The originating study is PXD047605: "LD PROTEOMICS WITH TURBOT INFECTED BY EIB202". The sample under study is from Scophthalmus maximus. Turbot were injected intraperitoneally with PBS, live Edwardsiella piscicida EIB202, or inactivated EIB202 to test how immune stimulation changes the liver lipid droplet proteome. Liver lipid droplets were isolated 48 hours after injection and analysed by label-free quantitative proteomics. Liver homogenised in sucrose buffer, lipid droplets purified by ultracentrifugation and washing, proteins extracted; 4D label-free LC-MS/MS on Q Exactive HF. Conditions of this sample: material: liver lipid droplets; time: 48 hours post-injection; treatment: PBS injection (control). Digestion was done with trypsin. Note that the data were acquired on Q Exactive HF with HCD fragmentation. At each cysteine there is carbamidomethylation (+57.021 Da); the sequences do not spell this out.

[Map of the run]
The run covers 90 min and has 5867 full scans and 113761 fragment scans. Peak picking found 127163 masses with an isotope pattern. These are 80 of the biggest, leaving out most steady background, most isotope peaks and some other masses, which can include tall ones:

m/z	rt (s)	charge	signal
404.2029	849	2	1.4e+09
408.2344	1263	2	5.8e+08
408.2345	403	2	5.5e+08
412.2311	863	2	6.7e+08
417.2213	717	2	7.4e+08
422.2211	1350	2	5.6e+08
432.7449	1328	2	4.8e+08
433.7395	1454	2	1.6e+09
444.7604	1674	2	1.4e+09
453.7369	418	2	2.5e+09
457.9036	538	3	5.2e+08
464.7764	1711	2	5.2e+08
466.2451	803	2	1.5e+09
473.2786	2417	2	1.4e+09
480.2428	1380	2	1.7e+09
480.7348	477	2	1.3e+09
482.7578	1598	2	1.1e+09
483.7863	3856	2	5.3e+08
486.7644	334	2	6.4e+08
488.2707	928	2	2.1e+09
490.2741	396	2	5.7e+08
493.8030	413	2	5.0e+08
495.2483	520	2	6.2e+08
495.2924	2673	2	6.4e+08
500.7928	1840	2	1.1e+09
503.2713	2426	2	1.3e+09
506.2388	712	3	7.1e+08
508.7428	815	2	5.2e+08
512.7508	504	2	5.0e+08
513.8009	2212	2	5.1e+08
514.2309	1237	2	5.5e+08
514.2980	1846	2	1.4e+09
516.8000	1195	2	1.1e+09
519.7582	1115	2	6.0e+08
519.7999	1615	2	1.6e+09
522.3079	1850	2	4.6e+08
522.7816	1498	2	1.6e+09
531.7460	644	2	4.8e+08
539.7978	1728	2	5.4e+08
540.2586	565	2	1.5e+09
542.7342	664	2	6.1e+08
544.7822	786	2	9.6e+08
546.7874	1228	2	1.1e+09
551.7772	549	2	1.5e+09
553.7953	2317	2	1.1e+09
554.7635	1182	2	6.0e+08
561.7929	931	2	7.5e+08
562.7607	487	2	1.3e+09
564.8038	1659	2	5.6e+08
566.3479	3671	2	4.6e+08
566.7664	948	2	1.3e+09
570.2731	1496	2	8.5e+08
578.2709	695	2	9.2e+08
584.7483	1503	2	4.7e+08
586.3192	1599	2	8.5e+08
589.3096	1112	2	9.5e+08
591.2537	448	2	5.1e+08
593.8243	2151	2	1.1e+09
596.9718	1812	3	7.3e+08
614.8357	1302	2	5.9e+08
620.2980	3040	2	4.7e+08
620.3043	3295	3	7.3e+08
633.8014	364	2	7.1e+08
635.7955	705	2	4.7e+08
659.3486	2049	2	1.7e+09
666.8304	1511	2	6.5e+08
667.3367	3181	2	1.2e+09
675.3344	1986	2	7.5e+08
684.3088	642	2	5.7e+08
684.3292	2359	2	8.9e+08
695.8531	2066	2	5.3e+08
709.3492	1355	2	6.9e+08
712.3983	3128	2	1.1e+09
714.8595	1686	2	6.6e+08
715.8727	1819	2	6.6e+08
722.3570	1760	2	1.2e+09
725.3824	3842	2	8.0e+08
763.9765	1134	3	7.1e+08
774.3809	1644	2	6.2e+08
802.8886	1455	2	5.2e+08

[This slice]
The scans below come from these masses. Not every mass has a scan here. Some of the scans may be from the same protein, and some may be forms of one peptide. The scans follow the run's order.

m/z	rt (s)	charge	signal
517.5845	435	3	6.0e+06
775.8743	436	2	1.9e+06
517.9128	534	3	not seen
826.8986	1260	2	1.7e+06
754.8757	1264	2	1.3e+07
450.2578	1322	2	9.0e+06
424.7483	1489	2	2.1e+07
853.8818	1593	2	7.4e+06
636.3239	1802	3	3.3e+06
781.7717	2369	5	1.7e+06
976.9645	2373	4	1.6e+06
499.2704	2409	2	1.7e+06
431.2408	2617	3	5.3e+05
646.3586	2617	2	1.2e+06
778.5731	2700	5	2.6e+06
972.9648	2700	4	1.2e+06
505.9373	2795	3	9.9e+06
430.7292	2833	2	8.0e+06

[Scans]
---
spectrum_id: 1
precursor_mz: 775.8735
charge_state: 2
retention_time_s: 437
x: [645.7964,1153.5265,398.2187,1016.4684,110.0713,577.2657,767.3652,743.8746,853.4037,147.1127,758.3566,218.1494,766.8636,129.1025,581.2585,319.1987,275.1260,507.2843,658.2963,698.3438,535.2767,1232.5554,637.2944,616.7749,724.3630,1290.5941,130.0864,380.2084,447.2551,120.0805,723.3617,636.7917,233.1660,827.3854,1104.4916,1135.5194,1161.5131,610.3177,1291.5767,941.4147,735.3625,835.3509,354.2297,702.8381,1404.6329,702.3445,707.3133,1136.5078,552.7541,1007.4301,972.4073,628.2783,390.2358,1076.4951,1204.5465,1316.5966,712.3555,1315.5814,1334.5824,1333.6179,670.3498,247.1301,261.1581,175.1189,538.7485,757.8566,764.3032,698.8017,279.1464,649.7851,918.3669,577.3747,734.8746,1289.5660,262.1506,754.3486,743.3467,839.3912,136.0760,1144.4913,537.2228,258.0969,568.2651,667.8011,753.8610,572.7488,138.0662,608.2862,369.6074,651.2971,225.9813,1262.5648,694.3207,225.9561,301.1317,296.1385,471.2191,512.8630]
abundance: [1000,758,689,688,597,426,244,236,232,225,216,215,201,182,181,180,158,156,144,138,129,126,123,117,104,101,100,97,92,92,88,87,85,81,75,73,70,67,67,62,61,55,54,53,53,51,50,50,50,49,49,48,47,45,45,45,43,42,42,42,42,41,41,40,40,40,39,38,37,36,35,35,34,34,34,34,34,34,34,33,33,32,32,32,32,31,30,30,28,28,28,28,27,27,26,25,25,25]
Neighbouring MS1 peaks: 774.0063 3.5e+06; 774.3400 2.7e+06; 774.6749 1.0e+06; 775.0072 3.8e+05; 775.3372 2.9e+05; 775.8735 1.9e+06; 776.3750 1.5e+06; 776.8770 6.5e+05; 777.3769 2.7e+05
Proposed peptide: FLHHYENYGATAK (very high, 99%)
Source protein: Protein disulfide-isomerase A5 (PDIA5, A0A8D3BN97)
Ion assignments: 110.0713 = imm H | 120.0805 = imm F | 129.1025 = y1-H2O | 130.0864 = y1-NH3 | 136.0760 = imm Y | 147.1127 = y1 | 218.1494 = y2 | 233.1660 = a2 | 247.1301 = internal HH-CO | 261.1581 = b2 | 275.1260 = internal HH | 301.1317 = internal HY | 319.1987 = y3 | 380.2084 = b3-H2O | 390.2358 = y4 | 398.2187 = b3 | 447.2551 = y5 | 471.2191 = b7^2+ | 507.2843 = a4 | 535.2767 = b4 | 552.7541 = b8^2+ | 568.2651 = y10-H2O^2+ | 572.7488 = b9-NH3^2+ | 577.2657 = y10^2+ | 581.2585 = b9^2+ | 610.3177 = y6 | 616.7749 = b10^2+ | 636.7917 = y11-H2O^2+ | 637.2944 = y11-H2O^2+ 13C | 645.7964 = y11^2+ | 658.2963 = b11-H2O^2+ | 670.3498 = a5 | 698.3438 = b5 | 702.3445 = y12^2+ | 724.3630 = y7 | 766.8636 = precursor-H2O^2+ | 767.3652 = precursor-NH3^2+ | 827.3854 = b6 | 853.4037 = y8 | 941.4147 = b7 | 1016.4684 = y9 | 1076.4951 = a8 | 1104.4916 = b8 | 1135.5194 = y10-H2O | 1136.5078 = y10-NH3 | 1144.4913 = b9-NH3 | 1153.5265 = y10 | 1161.5131 = b9 | 1204.5465 = a10 | 1232.5554 = b10 | 1290.5941 = y11 | 1315.5814 = b11-H2O | 1404.6329 = b12

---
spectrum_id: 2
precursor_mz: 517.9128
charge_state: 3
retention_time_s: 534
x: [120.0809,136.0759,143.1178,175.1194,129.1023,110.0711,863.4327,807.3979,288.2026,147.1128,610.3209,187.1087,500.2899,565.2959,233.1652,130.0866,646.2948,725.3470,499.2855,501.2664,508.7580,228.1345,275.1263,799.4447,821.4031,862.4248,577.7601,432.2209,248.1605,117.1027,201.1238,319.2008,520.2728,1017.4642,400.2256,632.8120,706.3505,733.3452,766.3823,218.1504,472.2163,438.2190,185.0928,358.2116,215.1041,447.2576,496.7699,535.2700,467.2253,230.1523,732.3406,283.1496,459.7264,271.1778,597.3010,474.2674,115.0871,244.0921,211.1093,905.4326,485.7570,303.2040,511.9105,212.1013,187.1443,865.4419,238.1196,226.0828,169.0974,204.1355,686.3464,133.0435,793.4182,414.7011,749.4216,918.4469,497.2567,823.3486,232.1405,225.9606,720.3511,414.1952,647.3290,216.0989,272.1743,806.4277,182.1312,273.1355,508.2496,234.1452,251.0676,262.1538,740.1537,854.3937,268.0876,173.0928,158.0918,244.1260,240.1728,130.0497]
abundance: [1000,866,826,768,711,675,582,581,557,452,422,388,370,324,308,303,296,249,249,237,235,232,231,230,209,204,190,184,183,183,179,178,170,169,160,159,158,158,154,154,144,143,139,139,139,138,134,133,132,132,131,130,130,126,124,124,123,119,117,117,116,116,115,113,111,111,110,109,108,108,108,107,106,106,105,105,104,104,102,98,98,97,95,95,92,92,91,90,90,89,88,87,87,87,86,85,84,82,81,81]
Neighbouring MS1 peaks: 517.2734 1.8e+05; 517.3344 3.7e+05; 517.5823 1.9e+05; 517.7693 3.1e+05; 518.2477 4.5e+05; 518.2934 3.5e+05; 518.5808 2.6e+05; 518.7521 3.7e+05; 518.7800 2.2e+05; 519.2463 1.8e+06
Relative to scan 1, the neutral mass is about 0.98 Da heavier. Recurring here: scan 1's b4, y1, y2, y3, y5 and y6. Moved by the same mass, divided by the ion's charge: that scan's y7 to 725.3470, y8 to 854.3937, y9 to 1017.4642, y10^2+ to 577.7601, y11^2+ to 646.2948.
Proposed peptide: FLHHYEN[Deamidated]YGATAK (very high, 99%)
Source protein: Protein disulfide-isomerase A5 (PDIA5, A0A8D3BN97)
Ion assignments: 110.0711 = imm H | 120.0809 = imm F | 129.1023 = y1-H2O | 130.0866 = y1-NH3 | 136.0759 = imm Y | 147.1128 = y1 | 187.1087 = y4-NH3^2+ | 201.1238 = y2-NH3 | 218.1504 = y2 | 233.1652 = a2 | 319.2008 = y3 | 414.1952 = b6^2+ | 447.2576 = y5 | 511.9105 = precursor-H2O^3+ | 535.2700 = b4 | 577.7601 = y10^2+ | 610.3209 = y6 | 646.2948 = y11^2+ | 725.3470 = y7 | 854.3937 = y8 | 1017.4642 = y9

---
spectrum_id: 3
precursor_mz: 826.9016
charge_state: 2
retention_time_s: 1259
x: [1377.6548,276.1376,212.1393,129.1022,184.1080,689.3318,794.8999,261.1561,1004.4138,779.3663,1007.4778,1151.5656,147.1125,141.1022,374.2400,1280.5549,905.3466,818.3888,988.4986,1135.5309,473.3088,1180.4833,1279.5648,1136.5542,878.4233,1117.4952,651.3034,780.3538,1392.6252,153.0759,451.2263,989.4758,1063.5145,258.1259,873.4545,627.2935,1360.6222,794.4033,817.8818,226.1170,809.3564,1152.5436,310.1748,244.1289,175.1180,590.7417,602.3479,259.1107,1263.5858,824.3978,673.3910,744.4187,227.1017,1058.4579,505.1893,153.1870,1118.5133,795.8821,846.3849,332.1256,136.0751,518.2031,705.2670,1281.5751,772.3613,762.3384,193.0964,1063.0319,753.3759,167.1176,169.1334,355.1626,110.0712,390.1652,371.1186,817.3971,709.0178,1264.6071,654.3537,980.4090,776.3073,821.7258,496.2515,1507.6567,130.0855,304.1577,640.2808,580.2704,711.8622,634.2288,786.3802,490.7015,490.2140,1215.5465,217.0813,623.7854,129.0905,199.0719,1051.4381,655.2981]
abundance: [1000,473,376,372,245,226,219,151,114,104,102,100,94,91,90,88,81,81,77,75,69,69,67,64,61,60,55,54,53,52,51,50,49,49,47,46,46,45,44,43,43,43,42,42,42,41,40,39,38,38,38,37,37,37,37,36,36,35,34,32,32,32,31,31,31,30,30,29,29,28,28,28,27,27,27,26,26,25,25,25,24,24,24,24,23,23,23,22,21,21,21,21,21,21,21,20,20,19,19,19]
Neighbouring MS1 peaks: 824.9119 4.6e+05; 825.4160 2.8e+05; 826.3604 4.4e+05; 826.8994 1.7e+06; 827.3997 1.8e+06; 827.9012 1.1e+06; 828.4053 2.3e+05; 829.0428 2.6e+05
Proposed peptide: M[Oxidation]KPEYDEAAEVLNK (high, 90%)
Source protein: Protein disulfide-isomerase A5 (PDIA5, A0A8D3BN97)
Ion assignments: 129.1022 = y1-H2O | 130.0855 = y1-NH3 | 136.0751 = imm Y | 147.1125 = y1 | 212.1393 = b2-CH4SO | 227.1017 = internal PE | 244.1289 = y2-NH3 | 258.1259 = b2-H2O | 259.1107 = b2-NH3 | 261.1561 = y2 | 276.1376 = b2 | 374.2400 = y3 | 390.1652 = internal PEY | 473.3088 = y4 | 490.7015 = b8^2+ | 505.1893 = internal PEYD | 590.7417 = b10^2+ | 602.3479 = y5 | 640.2808 = b11^2+ | 673.3910 = y6 | 689.3318 = y12^2+ | 744.4187 = y7 | 753.3759 = y13^2+ | 794.8999 = precursor-CH4SO^2+ | 817.8818 = precursor-H2O^2+ | 818.3888 = precursor-NH3^2+ | 873.4545 = y8 | 980.4090 = b8 | 988.4986 = y9 | 1051.4381 = b9 | 1151.5656 = y10 | 1180.4833 = b10 | 1215.5465 = b11-CH4SO | 1263.5858 = y11-NH3 | 1279.5648 = b11 | 1360.6222 = y12-NH3 | 1377.6548 = y12 | 1392.6252 = b12

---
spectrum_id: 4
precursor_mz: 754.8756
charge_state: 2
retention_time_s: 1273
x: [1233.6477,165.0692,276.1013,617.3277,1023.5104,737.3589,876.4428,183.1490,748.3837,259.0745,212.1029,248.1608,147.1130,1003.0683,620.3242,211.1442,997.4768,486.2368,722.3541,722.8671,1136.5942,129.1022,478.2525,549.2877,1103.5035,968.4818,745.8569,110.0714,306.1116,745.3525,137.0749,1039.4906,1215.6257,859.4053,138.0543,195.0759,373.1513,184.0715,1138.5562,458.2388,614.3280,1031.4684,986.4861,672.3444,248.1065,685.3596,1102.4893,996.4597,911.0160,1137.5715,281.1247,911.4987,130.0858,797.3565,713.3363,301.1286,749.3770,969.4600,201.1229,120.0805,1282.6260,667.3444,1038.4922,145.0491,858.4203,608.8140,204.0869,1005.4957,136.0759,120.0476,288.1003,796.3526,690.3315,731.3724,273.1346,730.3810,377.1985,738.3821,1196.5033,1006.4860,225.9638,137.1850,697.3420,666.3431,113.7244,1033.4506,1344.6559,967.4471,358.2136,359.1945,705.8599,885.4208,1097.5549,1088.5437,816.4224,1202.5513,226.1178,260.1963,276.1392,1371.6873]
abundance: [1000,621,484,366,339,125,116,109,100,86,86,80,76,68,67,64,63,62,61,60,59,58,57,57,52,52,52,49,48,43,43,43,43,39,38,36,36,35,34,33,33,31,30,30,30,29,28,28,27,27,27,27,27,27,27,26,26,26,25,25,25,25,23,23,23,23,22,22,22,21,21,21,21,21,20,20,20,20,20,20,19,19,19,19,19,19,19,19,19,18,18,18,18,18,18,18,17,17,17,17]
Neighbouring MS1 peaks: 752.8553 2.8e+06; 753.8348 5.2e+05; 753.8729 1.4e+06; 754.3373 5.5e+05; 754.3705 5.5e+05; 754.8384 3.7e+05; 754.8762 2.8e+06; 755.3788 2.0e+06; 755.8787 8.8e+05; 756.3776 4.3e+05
Proposed peptide: M[Oxidation]QPIFQQAATETK (very high, 99%)
Source protein: Protein disulfide-isomerase A5 (PDIA5, A0A8D3BN97)
Ion assignments: 120.0476 = a1 | 120.0805 = imm F | 129.1022 = y1-H2O | 130.0858 = y1-NH3 | 147.1130 = y1 | 183.1490 = internal PI-CO | 211.1442 = internal PI | 212.1029 = b2-CH4SO | 226.1178 = internal QP | 248.1065 = a2 | 248.1608 = y2 | 259.0745 = b2-NH3 | 276.1013 = b2 | 358.2136 = internal PIF | 359.1945 = y3-H2O | 373.1513 = b3 | 478.2525 = y4 | 486.2368 = b4 | 549.2877 = y5 | 608.8140 = y11-NH3^2+ | 614.3280 = internal PIFQQ | 617.3277 = y11^2+ | 620.3242 = y6 | 748.3837 = y7 | 876.4428 = y8 | 1005.4957 = y9-H2O | 1006.4860 = y9-NH3 | 1023.5104 = y9 | 1136.5942 = y10 | 1233.6477 = y11

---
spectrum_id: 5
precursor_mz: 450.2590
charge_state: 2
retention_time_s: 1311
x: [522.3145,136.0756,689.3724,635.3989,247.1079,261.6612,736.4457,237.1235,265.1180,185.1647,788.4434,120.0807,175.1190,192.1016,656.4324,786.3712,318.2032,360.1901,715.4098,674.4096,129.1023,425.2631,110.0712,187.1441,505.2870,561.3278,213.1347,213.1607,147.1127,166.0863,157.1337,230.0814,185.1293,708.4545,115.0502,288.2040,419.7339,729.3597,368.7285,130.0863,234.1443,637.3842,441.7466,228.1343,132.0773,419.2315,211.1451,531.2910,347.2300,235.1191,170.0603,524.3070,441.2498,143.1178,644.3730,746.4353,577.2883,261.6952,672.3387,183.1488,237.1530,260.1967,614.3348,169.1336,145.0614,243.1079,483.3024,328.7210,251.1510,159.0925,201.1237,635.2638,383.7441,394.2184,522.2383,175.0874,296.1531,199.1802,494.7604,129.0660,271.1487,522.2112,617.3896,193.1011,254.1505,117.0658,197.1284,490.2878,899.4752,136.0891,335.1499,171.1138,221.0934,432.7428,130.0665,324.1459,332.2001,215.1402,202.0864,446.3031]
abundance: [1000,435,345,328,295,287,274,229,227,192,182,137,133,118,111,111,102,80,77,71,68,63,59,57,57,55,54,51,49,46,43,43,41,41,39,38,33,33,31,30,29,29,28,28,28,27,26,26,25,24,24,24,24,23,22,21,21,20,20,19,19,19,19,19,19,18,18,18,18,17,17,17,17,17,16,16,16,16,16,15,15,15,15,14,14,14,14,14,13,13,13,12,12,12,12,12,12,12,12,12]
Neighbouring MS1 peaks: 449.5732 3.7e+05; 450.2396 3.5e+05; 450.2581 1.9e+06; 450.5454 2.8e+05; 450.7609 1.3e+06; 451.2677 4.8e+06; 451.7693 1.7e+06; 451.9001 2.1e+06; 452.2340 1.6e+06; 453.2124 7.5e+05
Proposed peptide: YTLPHLR (very high, 99%)
Source protein: Protein disulfide-isomerase A5 (PDIA5, A0A8D3BN97)
Ion assignments: 110.0712 = imm H | 136.0756 = imm Y | 175.1190 = y1 | 183.1488 = internal LP-CO | 187.1441 = internal TL-CO | 197.1284 = internal TL-H2O | 211.1451 = internal LP | 215.1402 = internal TL | 235.1191 = internal PH | 237.1235 = a2 | 247.1079 = b2-H2O | 251.1510 = internal HL | 261.6612 = y4^2+ | 265.1180 = b2 | 288.2040 = y2 | 318.2032 = y5^2+ | 360.1901 = b3-H2O | 368.7285 = y6^2+ | 425.2631 = y3 | 441.2498 = precursor-H2O^2+ | 441.7466 = precursor-NH3^2+ | 505.2870 = y4-NH3 | 522.3145 = y4 | 635.3989 = y5 | 736.4457 = y6

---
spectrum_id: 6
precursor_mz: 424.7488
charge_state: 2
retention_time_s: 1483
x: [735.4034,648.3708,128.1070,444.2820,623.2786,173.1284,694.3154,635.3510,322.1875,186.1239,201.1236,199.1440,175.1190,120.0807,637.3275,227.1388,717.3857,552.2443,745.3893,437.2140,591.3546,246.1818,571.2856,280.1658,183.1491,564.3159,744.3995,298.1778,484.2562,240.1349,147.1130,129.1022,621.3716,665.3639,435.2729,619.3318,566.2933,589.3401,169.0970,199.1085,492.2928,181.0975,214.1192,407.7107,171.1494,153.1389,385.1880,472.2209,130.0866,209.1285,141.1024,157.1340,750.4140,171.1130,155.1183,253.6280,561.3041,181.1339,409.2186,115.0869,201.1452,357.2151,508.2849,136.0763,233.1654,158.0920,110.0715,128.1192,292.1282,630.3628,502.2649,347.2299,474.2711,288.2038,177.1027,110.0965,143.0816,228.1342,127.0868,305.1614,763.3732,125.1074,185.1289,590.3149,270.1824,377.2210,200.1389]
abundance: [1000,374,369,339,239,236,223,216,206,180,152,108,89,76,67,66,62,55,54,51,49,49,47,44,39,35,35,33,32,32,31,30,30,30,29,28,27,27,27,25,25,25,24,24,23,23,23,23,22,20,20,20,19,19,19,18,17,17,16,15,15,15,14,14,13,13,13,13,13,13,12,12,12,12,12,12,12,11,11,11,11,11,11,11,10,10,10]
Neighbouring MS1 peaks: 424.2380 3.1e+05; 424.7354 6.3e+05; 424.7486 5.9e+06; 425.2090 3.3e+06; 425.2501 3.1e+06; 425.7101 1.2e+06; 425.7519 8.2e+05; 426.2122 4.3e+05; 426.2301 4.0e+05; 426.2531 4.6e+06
Proposed peptide: ISGFPTVK (very high, 99%)
Source protein: Protein disulfide-isomerase A5 (PDIA5, A0A8D3BN97)
Ion assignments: 120.0807 = imm F | 129.1022 = y1-H2O | 130.0866 = y1-NH3 | 147.1130 = y1 | 171.1130 = internal PT-CO | 173.1284 = a2 | 181.0975 = internal PT-H2O | 199.1085 = internal PT | 201.1236 = b2 | 240.1349 = b3-H2O | 246.1818 = y2 | 280.1658 = internal PTV-H2O | 292.1282 = internal SGF | 298.1778 = internal PTV | 347.2299 = y3 | 444.2820 = y4 | 474.2711 = a5 | 484.2562 = b5-H2O | 502.2649 = b5 | 591.3546 = y5 | 630.3628 = y6-H2O | 648.3708 = y6 | 717.3857 = y7-H2O | 735.4034 = y7

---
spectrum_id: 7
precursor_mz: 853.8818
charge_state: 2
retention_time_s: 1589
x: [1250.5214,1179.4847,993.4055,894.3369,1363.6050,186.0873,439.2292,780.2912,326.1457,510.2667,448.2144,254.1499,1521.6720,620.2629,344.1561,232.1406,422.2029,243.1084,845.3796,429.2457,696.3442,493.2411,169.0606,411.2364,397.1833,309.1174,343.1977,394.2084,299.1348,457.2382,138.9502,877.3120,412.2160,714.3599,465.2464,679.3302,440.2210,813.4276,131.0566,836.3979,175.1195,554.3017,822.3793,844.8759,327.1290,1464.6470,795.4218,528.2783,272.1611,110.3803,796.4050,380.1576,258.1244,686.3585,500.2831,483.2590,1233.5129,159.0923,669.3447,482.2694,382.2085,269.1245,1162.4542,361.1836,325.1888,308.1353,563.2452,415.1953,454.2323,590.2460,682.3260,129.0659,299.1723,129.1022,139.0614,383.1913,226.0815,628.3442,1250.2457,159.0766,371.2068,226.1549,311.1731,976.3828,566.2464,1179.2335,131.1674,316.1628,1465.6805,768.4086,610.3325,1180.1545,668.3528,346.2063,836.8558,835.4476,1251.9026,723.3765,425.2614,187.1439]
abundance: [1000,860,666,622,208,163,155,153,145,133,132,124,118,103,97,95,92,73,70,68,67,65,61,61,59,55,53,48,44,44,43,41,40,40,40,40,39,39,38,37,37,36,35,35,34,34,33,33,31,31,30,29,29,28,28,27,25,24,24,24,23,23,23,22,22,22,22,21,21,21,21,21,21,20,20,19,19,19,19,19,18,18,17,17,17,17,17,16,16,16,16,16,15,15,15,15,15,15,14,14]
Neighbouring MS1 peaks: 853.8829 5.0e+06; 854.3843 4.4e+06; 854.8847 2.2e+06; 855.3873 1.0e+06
Proposed peptide: GQGTIAWVNCGDSEGR (very high, 99%)
Source protein: Protein disulfide-isomerase A5 (PDIA5, A0A8D3BN97)
Ion assignments: 159.0766 = internal GT | 159.0923 = imm W | 169.0606 = b2-NH3 | 175.1195 = y1 | 186.0873 = b2 | 226.0815 = b3-NH3 | 232.1406 = y2 | 243.1084 = b3 | 254.1499 = internal GTI-H2O | 258.1244 = internal AW | 272.1611 = internal GTI | 316.1628 = a4 | 326.1457 = b4-H2O | 327.1290 = b4-NH3 | 343.1977 = internal GTIA | 344.1561 = b4 | 361.1836 = y3 | 371.2068 = internal IAW | 429.2457 = a5 | 439.2292 = b5-H2O | 448.2144 = y4 | 457.2382 = b5 | 500.2831 = a6 | 510.2667 = b6-H2O | 528.2783 = b6 | 563.2452 = y5 | 590.2460 = y10^2+ | 620.2629 = y6 | 686.3585 = a7 | 696.3442 = b7-H2O | 714.3599 = b7 | 780.2912 = y7 | 795.4218 = b8-H2O | 796.4050 = b8-NH3 | 813.4276 = b8 | 844.8759 = precursor-H2O^2+ | 845.3796 = precursor-H2O^2+ 13C | 877.3120 = y8-NH3 | 894.3369 = y8 | 976.3828 = y9-NH3 | 993.4055 = y9 | 1162.4542 = y10-NH3 | 1179.4847 = y10 | 1250.5214 = y11 | 1363.6050 = y12 | 1464.6470 = y13 | 1521.6720 = y14

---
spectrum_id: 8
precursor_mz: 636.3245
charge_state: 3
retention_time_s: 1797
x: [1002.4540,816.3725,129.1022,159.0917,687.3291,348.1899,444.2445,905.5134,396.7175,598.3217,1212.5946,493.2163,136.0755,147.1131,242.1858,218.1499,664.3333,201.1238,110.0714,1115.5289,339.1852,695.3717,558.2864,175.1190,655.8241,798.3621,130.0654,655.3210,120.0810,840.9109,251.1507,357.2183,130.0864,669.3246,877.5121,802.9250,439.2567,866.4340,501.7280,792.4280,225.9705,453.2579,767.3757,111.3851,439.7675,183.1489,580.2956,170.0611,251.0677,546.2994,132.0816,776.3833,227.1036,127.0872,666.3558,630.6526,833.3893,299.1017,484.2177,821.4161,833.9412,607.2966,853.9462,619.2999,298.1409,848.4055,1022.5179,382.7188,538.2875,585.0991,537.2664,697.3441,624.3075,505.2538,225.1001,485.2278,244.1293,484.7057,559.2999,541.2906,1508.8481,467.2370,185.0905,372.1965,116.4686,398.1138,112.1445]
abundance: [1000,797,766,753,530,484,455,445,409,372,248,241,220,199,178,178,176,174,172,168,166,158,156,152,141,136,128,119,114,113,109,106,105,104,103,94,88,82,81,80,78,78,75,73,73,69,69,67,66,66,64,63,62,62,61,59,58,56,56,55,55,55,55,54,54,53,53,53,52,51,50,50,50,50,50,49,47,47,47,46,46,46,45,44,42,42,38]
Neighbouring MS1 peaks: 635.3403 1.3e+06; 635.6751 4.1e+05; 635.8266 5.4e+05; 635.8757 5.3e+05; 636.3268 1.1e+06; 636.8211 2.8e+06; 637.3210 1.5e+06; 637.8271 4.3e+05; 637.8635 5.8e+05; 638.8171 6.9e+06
Proposed peptide: LKDPSGPPLWEENPEAK (very high, 99%)
Source protein: Protein disulfide-isomerase A5 (PDIA5, A0A8D3BN97)
Ion assignments: 129.1022 = y1-H2O | 130.0864 = y1-NH3 | 147.1131 = y1 | 159.0917 = imm W | 185.0905 = internal PS | 201.1238 = y2-NH3 | 218.1499 = y2 | 227.1036 = internal PE | 242.1858 = b2 | 244.1293 = internal KD | 298.1409 = internal PEA | 339.1852 = b7-H2O^2+ | 348.1899 = b7^2+ | 357.2183 = b3 | 396.7175 = b8^2+ | 444.2445 = y4 | 453.2579 = b9^2+ | 493.2163 = y8-NH3^2+ | 501.7280 = y8^2+ | 541.2906 = b5 | 546.2994 = b10^2+ | 558.2864 = y5 | 598.3217 = b6 | 630.6526 = precursor-NH3^3+ | 655.3210 = y11^2+ | 655.8241 = y11^2+ 13C | 669.3246 = y6-H2O | 687.3291 = y6 | 695.3717 = b7 | 767.3757 = y14-NH3^2+ | 792.4280 = b8 | 798.3621 = y7-H2O | 816.3725 = y7 | 833.3893 = y15^2+ | 877.5121 = a9 | 905.5134 = b9 | 1002.4540 = y8 | 1115.5289 = y9 | 1212.5946 = y10

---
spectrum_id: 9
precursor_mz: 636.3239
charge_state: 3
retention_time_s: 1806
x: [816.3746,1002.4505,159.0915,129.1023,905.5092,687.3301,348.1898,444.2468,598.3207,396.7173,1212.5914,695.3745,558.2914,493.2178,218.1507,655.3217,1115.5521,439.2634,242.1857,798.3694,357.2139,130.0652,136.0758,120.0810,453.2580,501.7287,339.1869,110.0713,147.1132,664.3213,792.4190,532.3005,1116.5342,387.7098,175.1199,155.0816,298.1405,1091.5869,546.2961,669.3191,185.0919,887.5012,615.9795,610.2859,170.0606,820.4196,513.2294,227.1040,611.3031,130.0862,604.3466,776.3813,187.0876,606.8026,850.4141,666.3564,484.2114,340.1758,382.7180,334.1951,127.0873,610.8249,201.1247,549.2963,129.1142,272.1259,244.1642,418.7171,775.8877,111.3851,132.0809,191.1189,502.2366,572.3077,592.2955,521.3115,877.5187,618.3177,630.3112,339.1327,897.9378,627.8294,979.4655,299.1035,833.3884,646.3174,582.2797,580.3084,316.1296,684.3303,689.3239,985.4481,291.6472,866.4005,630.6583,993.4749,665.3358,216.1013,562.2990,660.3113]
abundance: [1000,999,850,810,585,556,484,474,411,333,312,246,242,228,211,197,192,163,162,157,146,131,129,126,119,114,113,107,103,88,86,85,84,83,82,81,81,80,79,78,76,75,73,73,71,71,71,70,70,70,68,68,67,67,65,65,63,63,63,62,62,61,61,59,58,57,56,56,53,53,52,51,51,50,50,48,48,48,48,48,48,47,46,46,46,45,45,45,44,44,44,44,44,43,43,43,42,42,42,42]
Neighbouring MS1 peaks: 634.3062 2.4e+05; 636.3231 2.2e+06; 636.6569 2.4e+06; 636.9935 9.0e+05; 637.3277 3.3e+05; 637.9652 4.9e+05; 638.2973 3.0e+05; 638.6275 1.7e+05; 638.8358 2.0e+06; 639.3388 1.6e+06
The same precursor as scan 8 and at about the same time. The peaks in common include scan 8's y6, y7, y8, y8^2+, y9, y10, y11^2+ and y15^2+.
Proposed peptide: LKDPSGPPLWEENPEAK (very high, 99%)
Source protein: Protein disulfide-isomerase A5 (PDIA5, A0A8D3BN97)
Ion assignments: 127.0873 = internal GP-CO | 129.1023 = y1-H2O | 130.0862 = y1-NH3 | 147.1132 = y1 | 155.0816 = internal GP | 159.0915 = imm W | 185.0919 = internal PS | 201.1247 = y2-NH3 | 218.1507 = y2 | 227.1040 = internal PE | 242.1857 = b2 | 298.1405 = internal PEA | 316.1296 = internal WE | 339.1869 = b7-H2O^2+ | 348.1898 = b7^2+ | 357.2139 = b3 | 387.7098 = b8-H2O^2+ | 396.7173 = b8^2+ | 444.2468 = y4 | 453.2580 = b9^2+ | 493.2178 = y8-NH3^2+ | 501.7287 = y8^2+ | 546.2961 = b10^2+ | 558.2914 = y5 | 580.3084 = b6-H2O | 598.3207 = b6 | 606.8026 = y10^2+ | 610.8249 = b11^2+ | 630.3112 = precursor-H2O^3+ | 630.6583 = precursor-NH3^3+ | 646.3174 = y11-H2O^2+ | 655.3217 = y11^2+ | 669.3191 = y6-H2O | 687.3301 = y6 | 695.3745 = b7 | 775.8877 = y14^2+ | 792.4190 = b8 | 798.3694 = y7-H2O | 816.3746 = y7 | 833.3884 = y15^2+ | 877.5187 = a9 | 887.5012 = b9-H2O | 905.5092 = b9 | 1002.4505 = y8 | 1091.5869 = b10 | 1115.5521 = y9 | 1212.5914 = y10

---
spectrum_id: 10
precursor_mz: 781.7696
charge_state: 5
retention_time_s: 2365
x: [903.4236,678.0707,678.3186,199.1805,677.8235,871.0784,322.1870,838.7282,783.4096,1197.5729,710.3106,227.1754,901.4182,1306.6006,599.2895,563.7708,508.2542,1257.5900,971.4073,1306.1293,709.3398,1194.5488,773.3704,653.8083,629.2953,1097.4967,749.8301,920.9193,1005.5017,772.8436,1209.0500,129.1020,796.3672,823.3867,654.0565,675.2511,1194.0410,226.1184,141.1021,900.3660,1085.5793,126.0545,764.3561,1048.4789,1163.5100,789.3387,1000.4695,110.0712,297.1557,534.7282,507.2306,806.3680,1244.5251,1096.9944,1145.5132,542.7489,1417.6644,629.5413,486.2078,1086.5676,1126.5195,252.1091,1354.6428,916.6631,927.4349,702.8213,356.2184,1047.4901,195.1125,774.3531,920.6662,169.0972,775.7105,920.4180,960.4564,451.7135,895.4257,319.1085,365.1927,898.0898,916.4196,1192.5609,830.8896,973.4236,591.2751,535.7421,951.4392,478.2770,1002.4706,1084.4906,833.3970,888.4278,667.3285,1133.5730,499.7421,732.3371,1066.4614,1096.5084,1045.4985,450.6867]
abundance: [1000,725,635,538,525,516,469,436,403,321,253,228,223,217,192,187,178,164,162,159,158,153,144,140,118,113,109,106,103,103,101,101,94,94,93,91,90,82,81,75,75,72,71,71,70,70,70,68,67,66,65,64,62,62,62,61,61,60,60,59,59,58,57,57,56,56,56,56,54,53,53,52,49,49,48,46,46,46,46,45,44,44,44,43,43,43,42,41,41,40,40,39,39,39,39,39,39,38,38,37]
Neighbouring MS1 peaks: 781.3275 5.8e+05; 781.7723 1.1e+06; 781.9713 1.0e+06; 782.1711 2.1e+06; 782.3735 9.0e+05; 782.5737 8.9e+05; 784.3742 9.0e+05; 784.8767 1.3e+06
Proposed peptide: IIEFM[Oxidation]HNPQAPPPPEQSWEDKPSSVSHLGSEDFR (very high, 99%)
Source protein: Protein disulfide-isomerase A5 (PDIA5, A0A8D3BN97)
Ion assignments: 110.0712 = imm H | 141.1021 = internal AP-CO | 169.0972 = internal AP | 195.1125 = internal PP | 199.1805 = a2 | 226.1184 = internal PQ | 227.1754 = b2 | 252.1091 = internal HN | 297.1557 = internal PQA | 322.1870 = y2 | 356.2184 = b3 | 499.7421 = b8^2+ | 563.7708 = b9^2+ | 599.2895 = b10^2+ | 709.3398 = y13^2+ | 710.3106 = y6 | 806.3680 = y21^3+ | 823.3867 = y7 | 830.8896 = y15^2+ | 838.7282 = y22^3+ | 871.0784 = y23^3+ | 895.4257 = y16^2+ | 901.4182 = b7 | 903.4236 = y24^3+ | 920.4180 = b24^3+ | 960.4564 = y8 | 1047.4901 = y9 | 1126.5195 = b9 | 1133.5730 = b10-CH4SO | 1197.5729 = b10 | 1209.0500 = y21^2+ | 1257.5900 = y22^2+ | 1306.1293 = y23^2+ | 1354.6428 = y24^2+ | 1417.6644 = y13

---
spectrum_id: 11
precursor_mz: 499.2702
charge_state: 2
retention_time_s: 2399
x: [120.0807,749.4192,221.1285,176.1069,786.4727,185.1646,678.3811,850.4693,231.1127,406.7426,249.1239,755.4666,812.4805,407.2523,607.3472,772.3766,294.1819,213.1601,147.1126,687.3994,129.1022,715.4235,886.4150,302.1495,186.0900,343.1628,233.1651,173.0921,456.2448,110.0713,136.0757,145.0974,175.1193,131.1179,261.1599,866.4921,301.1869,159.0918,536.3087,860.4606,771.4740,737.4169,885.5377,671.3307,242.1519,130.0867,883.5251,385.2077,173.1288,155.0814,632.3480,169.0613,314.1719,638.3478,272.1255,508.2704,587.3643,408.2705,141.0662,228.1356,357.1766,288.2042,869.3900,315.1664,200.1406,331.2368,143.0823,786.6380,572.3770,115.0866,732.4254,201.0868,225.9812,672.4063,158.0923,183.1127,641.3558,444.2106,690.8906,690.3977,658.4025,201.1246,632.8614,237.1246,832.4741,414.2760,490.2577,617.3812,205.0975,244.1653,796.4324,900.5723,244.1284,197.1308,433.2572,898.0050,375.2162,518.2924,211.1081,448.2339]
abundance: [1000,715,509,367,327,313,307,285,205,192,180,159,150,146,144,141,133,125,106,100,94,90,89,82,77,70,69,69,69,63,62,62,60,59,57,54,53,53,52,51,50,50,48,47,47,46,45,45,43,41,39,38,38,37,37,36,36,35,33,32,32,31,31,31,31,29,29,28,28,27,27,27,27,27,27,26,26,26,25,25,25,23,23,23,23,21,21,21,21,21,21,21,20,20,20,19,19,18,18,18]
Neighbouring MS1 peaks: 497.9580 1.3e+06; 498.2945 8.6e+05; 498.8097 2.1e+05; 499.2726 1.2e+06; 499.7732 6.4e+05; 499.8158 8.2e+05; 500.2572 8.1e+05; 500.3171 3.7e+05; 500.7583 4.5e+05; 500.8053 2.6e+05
Proposed peptide: FTAAAELFK (very high, 99%)
Source protein: Protein disulfide-isomerase A5 (PDIA5, A0A8D3BN97)
Ion assignments: 115.0866 = internal AA-CO | 120.0807 = imm F | 129.1022 = y1-H2O | 130.0867 = y1-NH3 | 143.0823 = internal AA | 145.0974 = internal TA-CO | 147.1126 = y1 | 155.0814 = internal TA-H2O | 173.0921 = internal TA | 201.0868 = internal AE | 221.1285 = a2 | 231.1127 = b2-H2O | 233.1651 = internal LF-CO | 244.1284 = internal TAA | 249.1239 = b2 | 261.1599 = internal LF | 272.1255 = internal AAE | 294.1819 = y2 | 302.1495 = b3-H2O | 314.1719 = internal AEL | 315.1664 = internal TAAA | 343.1628 = internal AAAE | 375.2162 = y7^2+ | 385.2077 = internal AAEL | 518.2924 = y4-H2O | 536.3087 = y4 | 607.3472 = y5 | 678.3811 = y6 | 749.4192 = y7 | 850.4693 = y8

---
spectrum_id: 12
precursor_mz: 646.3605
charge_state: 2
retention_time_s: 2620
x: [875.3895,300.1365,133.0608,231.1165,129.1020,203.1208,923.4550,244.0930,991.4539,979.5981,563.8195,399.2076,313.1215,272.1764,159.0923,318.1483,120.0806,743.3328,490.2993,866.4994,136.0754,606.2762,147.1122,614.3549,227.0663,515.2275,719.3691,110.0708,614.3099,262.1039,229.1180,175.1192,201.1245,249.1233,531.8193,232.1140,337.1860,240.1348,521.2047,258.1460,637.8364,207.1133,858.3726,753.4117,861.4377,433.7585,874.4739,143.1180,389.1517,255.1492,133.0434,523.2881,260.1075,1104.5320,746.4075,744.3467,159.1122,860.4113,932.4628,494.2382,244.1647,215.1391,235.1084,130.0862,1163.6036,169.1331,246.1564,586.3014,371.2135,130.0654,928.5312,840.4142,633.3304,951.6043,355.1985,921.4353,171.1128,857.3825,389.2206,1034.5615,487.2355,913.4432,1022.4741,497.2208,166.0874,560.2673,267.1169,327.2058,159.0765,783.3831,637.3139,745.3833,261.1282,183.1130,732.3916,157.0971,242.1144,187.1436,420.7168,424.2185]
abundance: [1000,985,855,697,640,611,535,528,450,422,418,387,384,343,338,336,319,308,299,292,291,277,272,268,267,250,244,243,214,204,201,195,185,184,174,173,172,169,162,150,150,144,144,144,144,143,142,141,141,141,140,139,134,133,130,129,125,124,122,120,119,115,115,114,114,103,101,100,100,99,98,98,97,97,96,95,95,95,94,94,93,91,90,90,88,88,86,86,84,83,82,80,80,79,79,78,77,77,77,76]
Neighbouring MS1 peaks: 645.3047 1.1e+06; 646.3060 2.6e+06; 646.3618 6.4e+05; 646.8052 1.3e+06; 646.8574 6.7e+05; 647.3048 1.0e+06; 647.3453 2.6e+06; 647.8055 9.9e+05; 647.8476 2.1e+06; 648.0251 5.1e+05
Proposed peptide: KEERPILIM[Oxidation]F (very high, 98%)
Source protein: Protein disulfide-isomerase A5 (PDIA5, A0A8D3BN97)
Ion assignments: 120.0806 = imm F | 166.0874 = y1 | 240.1348 = b2-H2O | 249.1233 = y2-CH4SO | 258.1460 = b2 | 313.1215 = y2 | 433.7585 = b7^2+ | 490.2993 = b8^2+ | 563.8195 = b9^2+ | 614.3549 = precursor-CH4SO^2+ | 637.8364 = precursor-NH3^2+ | 753.4117 = b6 | 866.4994 = b7 | 951.6043 = a8 | 979.5981 = b8 | 1034.5615 = y8 | 1163.6036 = y9

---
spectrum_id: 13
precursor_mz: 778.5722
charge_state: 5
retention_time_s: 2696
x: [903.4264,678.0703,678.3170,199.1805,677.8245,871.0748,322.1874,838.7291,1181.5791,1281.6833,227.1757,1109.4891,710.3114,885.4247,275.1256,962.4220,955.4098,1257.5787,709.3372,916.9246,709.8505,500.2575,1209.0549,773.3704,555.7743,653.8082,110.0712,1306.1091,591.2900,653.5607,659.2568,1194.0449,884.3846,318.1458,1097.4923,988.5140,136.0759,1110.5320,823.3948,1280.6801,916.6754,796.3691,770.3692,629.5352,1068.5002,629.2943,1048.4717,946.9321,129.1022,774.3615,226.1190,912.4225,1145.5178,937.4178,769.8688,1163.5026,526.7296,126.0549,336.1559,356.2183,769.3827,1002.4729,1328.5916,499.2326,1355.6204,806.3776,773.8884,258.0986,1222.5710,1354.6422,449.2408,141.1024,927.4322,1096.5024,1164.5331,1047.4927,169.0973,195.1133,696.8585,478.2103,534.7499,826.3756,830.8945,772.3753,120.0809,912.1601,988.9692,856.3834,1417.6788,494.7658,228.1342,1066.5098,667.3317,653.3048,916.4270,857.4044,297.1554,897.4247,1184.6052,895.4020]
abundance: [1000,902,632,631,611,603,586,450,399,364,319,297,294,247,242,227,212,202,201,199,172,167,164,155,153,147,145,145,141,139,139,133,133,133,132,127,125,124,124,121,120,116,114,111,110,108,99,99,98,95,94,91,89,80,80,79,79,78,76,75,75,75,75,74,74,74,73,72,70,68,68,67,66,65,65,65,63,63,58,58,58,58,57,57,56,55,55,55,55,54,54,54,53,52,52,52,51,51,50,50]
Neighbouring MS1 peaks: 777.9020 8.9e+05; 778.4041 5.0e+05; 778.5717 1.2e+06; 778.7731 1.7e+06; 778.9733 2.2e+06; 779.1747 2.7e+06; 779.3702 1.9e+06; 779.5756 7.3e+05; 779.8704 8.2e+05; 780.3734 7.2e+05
Against scan 10, this peptide measures about 15.99 Da lighter. Recurring here: that scan's y21^2+, y21^3+, y22^2+, y22^3+, y23^2+, y23^3+, y24^2+ and y24^3+. Moved by the same mass, divided by the ion's charge: scan 10's b7 to 885.4247, b9 to 1110.5320, b9^2+ to 555.7743, b10 to 1181.5791, b10^2+ to 591.2900.
Proposed peptide: IIEFMHNPQAPPPPEQSWEDKPSSVSHLGSEDFR (high, 90%)
Source protein: Protein disulfide-isomerase A5 (PDIA5, A0A8D3BN97)
Ion assignments: 110.0712 = imm H | 120.0809 = imm F | 141.1024 = internal AP-CO | 169.0973 = internal AP | 195.1133 = internal PP | 199.1805 = a2 | 226.1190 = internal PQ | 227.1757 = b2 | 297.1554 = internal PQA | 318.1458 = y5-H2O^2+ | 322.1874 = y2 | 356.2183 = b3 | 555.7743 = b9^2+ | 591.2900 = b10^2+ | 709.3372 = y13^2+ | 710.3114 = y6 | 806.3776 = y21^3+ | 823.3948 = y7 | 830.8945 = y15^2+ | 838.7291 = y22^3+ | 871.0748 = y23^3+ | 885.4247 = b7 | 903.4264 = y24^3+ | 1047.4927 = y9 | 1110.5320 = b9 | 1181.5791 = b10 | 1209.0549 = y21^2+ | 1257.5787 = y22^2+ | 1306.1091 = y23^2+ | 1354.6422 = y24^2+ | 1417.6788 = y13

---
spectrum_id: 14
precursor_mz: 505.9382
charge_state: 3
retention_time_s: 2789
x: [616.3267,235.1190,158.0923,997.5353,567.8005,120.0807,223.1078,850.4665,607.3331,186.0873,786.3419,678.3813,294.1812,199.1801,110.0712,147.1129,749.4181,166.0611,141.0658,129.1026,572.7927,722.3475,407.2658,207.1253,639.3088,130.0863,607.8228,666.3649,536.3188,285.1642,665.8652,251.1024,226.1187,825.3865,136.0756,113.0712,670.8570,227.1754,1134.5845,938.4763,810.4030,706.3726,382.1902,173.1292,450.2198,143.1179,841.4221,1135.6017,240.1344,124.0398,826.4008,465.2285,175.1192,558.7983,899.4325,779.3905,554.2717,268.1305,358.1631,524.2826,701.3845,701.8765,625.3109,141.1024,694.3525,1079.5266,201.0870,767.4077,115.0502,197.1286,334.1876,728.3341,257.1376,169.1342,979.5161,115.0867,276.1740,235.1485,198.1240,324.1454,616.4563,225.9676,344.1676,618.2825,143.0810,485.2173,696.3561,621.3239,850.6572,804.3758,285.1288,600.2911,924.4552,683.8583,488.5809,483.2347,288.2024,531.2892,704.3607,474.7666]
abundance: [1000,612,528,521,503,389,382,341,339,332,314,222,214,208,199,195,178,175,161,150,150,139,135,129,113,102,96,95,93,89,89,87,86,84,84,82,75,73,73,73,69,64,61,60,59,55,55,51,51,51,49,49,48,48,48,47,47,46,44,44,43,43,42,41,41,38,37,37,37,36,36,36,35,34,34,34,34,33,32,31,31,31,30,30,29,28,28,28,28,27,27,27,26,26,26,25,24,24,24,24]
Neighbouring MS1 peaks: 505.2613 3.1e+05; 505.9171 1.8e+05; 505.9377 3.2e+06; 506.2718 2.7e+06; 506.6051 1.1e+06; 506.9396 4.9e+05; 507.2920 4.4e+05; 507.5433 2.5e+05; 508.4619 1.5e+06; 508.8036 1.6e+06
Relative to scan 11, the neutral mass is about 518.27 Da heavier. The peaks in common include that scan's y1, y2, y6, y7 and y8.
Proposed peptide: NAVPHFTAAAELFK (very high, 99%)
Source protein: Protein disulfide-isomerase A5 (PDIA5, A0A8D3BN97)
Ion assignments: 110.0712 = imm H | 115.0867 = internal AA-CO | 120.0807 = imm F | 129.1026 = y1-H2O | 130.0863 = y1-NH3 | 143.0810 = internal AA | 147.1129 = y1 | 158.0923 = a2 | 169.1342 = internal VP-CO | 186.0873 = b2 | 197.1286 = internal VP | 201.0870 = internal AE | 207.1253 = internal PH-CO | 235.1190 = internal PH | 268.1305 = b3-NH3 | 294.1812 = y2 | 334.1876 = internal VPH | 382.1902 = internal PHF | 407.2658 = y3 | 483.2347 = internal PHFT | 554.2717 = internal PHFTA | 558.7983 = y10-H2O^2+ | 567.8005 = y10^2+ | 616.3267 = y11^2+ | 625.3109 = internal PHFTAA | 665.8652 = y12^2+ | 666.3649 = y12^2+ 13C | 678.3813 = y6 | 701.3845 = y13^2+ | 749.4181 = y7 | 850.4665 = y8 | 979.5161 = y9-H2O | 997.5353 = y9 | 1134.5845 = y10

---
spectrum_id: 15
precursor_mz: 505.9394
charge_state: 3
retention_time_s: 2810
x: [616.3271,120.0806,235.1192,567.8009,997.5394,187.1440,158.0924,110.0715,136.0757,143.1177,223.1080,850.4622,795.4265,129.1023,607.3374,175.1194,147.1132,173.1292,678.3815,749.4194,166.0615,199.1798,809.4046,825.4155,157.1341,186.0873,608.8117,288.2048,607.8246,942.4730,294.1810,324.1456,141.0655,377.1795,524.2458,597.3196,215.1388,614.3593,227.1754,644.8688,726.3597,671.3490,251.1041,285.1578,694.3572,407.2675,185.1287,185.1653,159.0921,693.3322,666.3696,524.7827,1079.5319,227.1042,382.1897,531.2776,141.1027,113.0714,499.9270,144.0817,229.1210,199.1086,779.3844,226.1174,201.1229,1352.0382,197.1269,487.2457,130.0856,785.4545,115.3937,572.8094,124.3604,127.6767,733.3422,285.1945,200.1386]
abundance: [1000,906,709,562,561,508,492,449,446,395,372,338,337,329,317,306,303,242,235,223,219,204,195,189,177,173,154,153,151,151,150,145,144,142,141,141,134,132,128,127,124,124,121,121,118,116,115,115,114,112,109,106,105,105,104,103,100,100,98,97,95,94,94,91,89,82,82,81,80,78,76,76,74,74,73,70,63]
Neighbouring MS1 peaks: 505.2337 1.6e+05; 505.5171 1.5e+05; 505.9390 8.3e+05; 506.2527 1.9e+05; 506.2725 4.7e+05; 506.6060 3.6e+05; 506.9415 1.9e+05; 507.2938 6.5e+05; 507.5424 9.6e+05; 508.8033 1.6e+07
Same precursor as scan 14 and at about the same time. Shared peaks include scan 14's y2, y3, y6, y7, y8, y9, y10^2+ and y11^2+.
Proposed peptide: NAVPHFTAAAELFK (very high, 99%)
Source protein: Protein disulfide-isomerase A5 (PDIA5, A0A8D3BN97)
Ion assignments: 110.0715 = imm H | 120.0806 = imm F | 129.1023 = y1-H2O | 130.0856 = y1-NH3 | 147.1132 = y1 | 158.0924 = a2 | 186.0873 = b2 | 285.1578 = b3 | 294.1810 = y2 | 382.1897 = internal PHF | 407.2675 = y3 | 499.9270 = precursor-H2O^3+ | 567.8009 = y10^2+ | 616.3271 = y11^2+ | 678.3815 = y6 | 749.4194 = y7 | 850.4622 = y8 | 997.5394 = y9

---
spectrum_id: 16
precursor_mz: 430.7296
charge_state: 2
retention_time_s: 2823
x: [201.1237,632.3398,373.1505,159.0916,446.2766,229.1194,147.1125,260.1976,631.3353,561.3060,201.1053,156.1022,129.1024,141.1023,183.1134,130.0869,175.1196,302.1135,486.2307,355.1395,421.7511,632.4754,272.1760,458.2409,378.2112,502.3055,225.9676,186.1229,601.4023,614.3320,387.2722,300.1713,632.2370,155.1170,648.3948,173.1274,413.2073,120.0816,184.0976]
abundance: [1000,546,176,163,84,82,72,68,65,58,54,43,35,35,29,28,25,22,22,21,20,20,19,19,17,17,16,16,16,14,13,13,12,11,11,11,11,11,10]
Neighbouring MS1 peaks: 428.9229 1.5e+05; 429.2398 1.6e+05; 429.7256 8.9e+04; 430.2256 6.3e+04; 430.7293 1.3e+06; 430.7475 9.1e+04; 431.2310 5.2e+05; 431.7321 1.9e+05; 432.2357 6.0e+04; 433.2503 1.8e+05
Proposed peptide: DIADWIK (moderate, 80%)
Source protein: Protein disulfide-isomerase A5 (PDIA5, A0A8D3BN97), if the peptide is right
Ion assignments: 129.1024 = y1-H2O | 130.0869 = y1-NH3 | 147.1125 = y1 | 159.0916 = imm W | 201.1237 = a2 | 229.1194 = b2 | 260.1976 = y2 | 272.1760 = internal WI-CO | 300.1713 = internal WI | 302.1135 = internal DW | 373.1505 = internal ADW | 446.2766 = y3 | 561.3060 = y4 | 614.3320 = y5-H2O | 632.3398 = y5

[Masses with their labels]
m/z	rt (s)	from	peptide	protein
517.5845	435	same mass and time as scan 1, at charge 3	FLHHYENYGATAK	PDIA5
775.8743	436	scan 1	FLHHYENYGATAK	PDIA5
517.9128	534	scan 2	FLHHYEN[Deamidated]YGATAK	PDIA5
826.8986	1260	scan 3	M[Oxidation]KPEYDEAAEVLNK	PDIA5
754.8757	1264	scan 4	M[Oxidation]QPIFQQAATETK	PDIA5
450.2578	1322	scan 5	YTLPHLR	PDIA5
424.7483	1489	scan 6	ISGFPTVK	PDIA5
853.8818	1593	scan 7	GQGTIAWVNCGDSEGR	PDIA5
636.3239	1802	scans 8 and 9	LKDPSGPPLWEENPEAK	PDIA5
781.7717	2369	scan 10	IIEFM[Oxidation]HNPQAPPPPEQSWEDKPSSVSHLGSEDFR	PDIA5
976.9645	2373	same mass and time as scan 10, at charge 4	IIEFM[Oxidation]HNPQAPPPPEQSWEDKPSSVSHLGSEDFR	PDIA5
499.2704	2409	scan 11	FTAAAELFK	PDIA5
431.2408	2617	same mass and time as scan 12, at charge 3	KEERPILIM[Oxidation]F	PDIA5
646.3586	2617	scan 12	KEERPILIM[Oxidation]F	PDIA5
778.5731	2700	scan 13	IIEFMHNPQAPPPPEQSWEDKPSSVSHLGSEDFR	PDIA5
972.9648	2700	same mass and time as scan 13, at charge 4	IIEFMHNPQAPPPPEQSWEDKPSSVSHLGSEDFR	PDIA5
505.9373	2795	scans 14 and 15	NAVPHFTAAAELFK	PDIA5
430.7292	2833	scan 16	DIADWIK (uncertain)	PDIA5, if the peptide is right

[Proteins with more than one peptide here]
- Scans 1, 2, 3, 4, 5, 6, 7, 8, 9, 10, 11, 12, 13, 14 and 15: 11 peptides of Protein disulfide-isomerase A5 (PDIA5, A0A8D3BN97). These scans cover residues 174-189, 233-249, 266-275, 286-298, 336-348, 409-422, 447-454, 463-469, 474-507 and 530-543 of its 618 residues. Scan 16 may belong here too.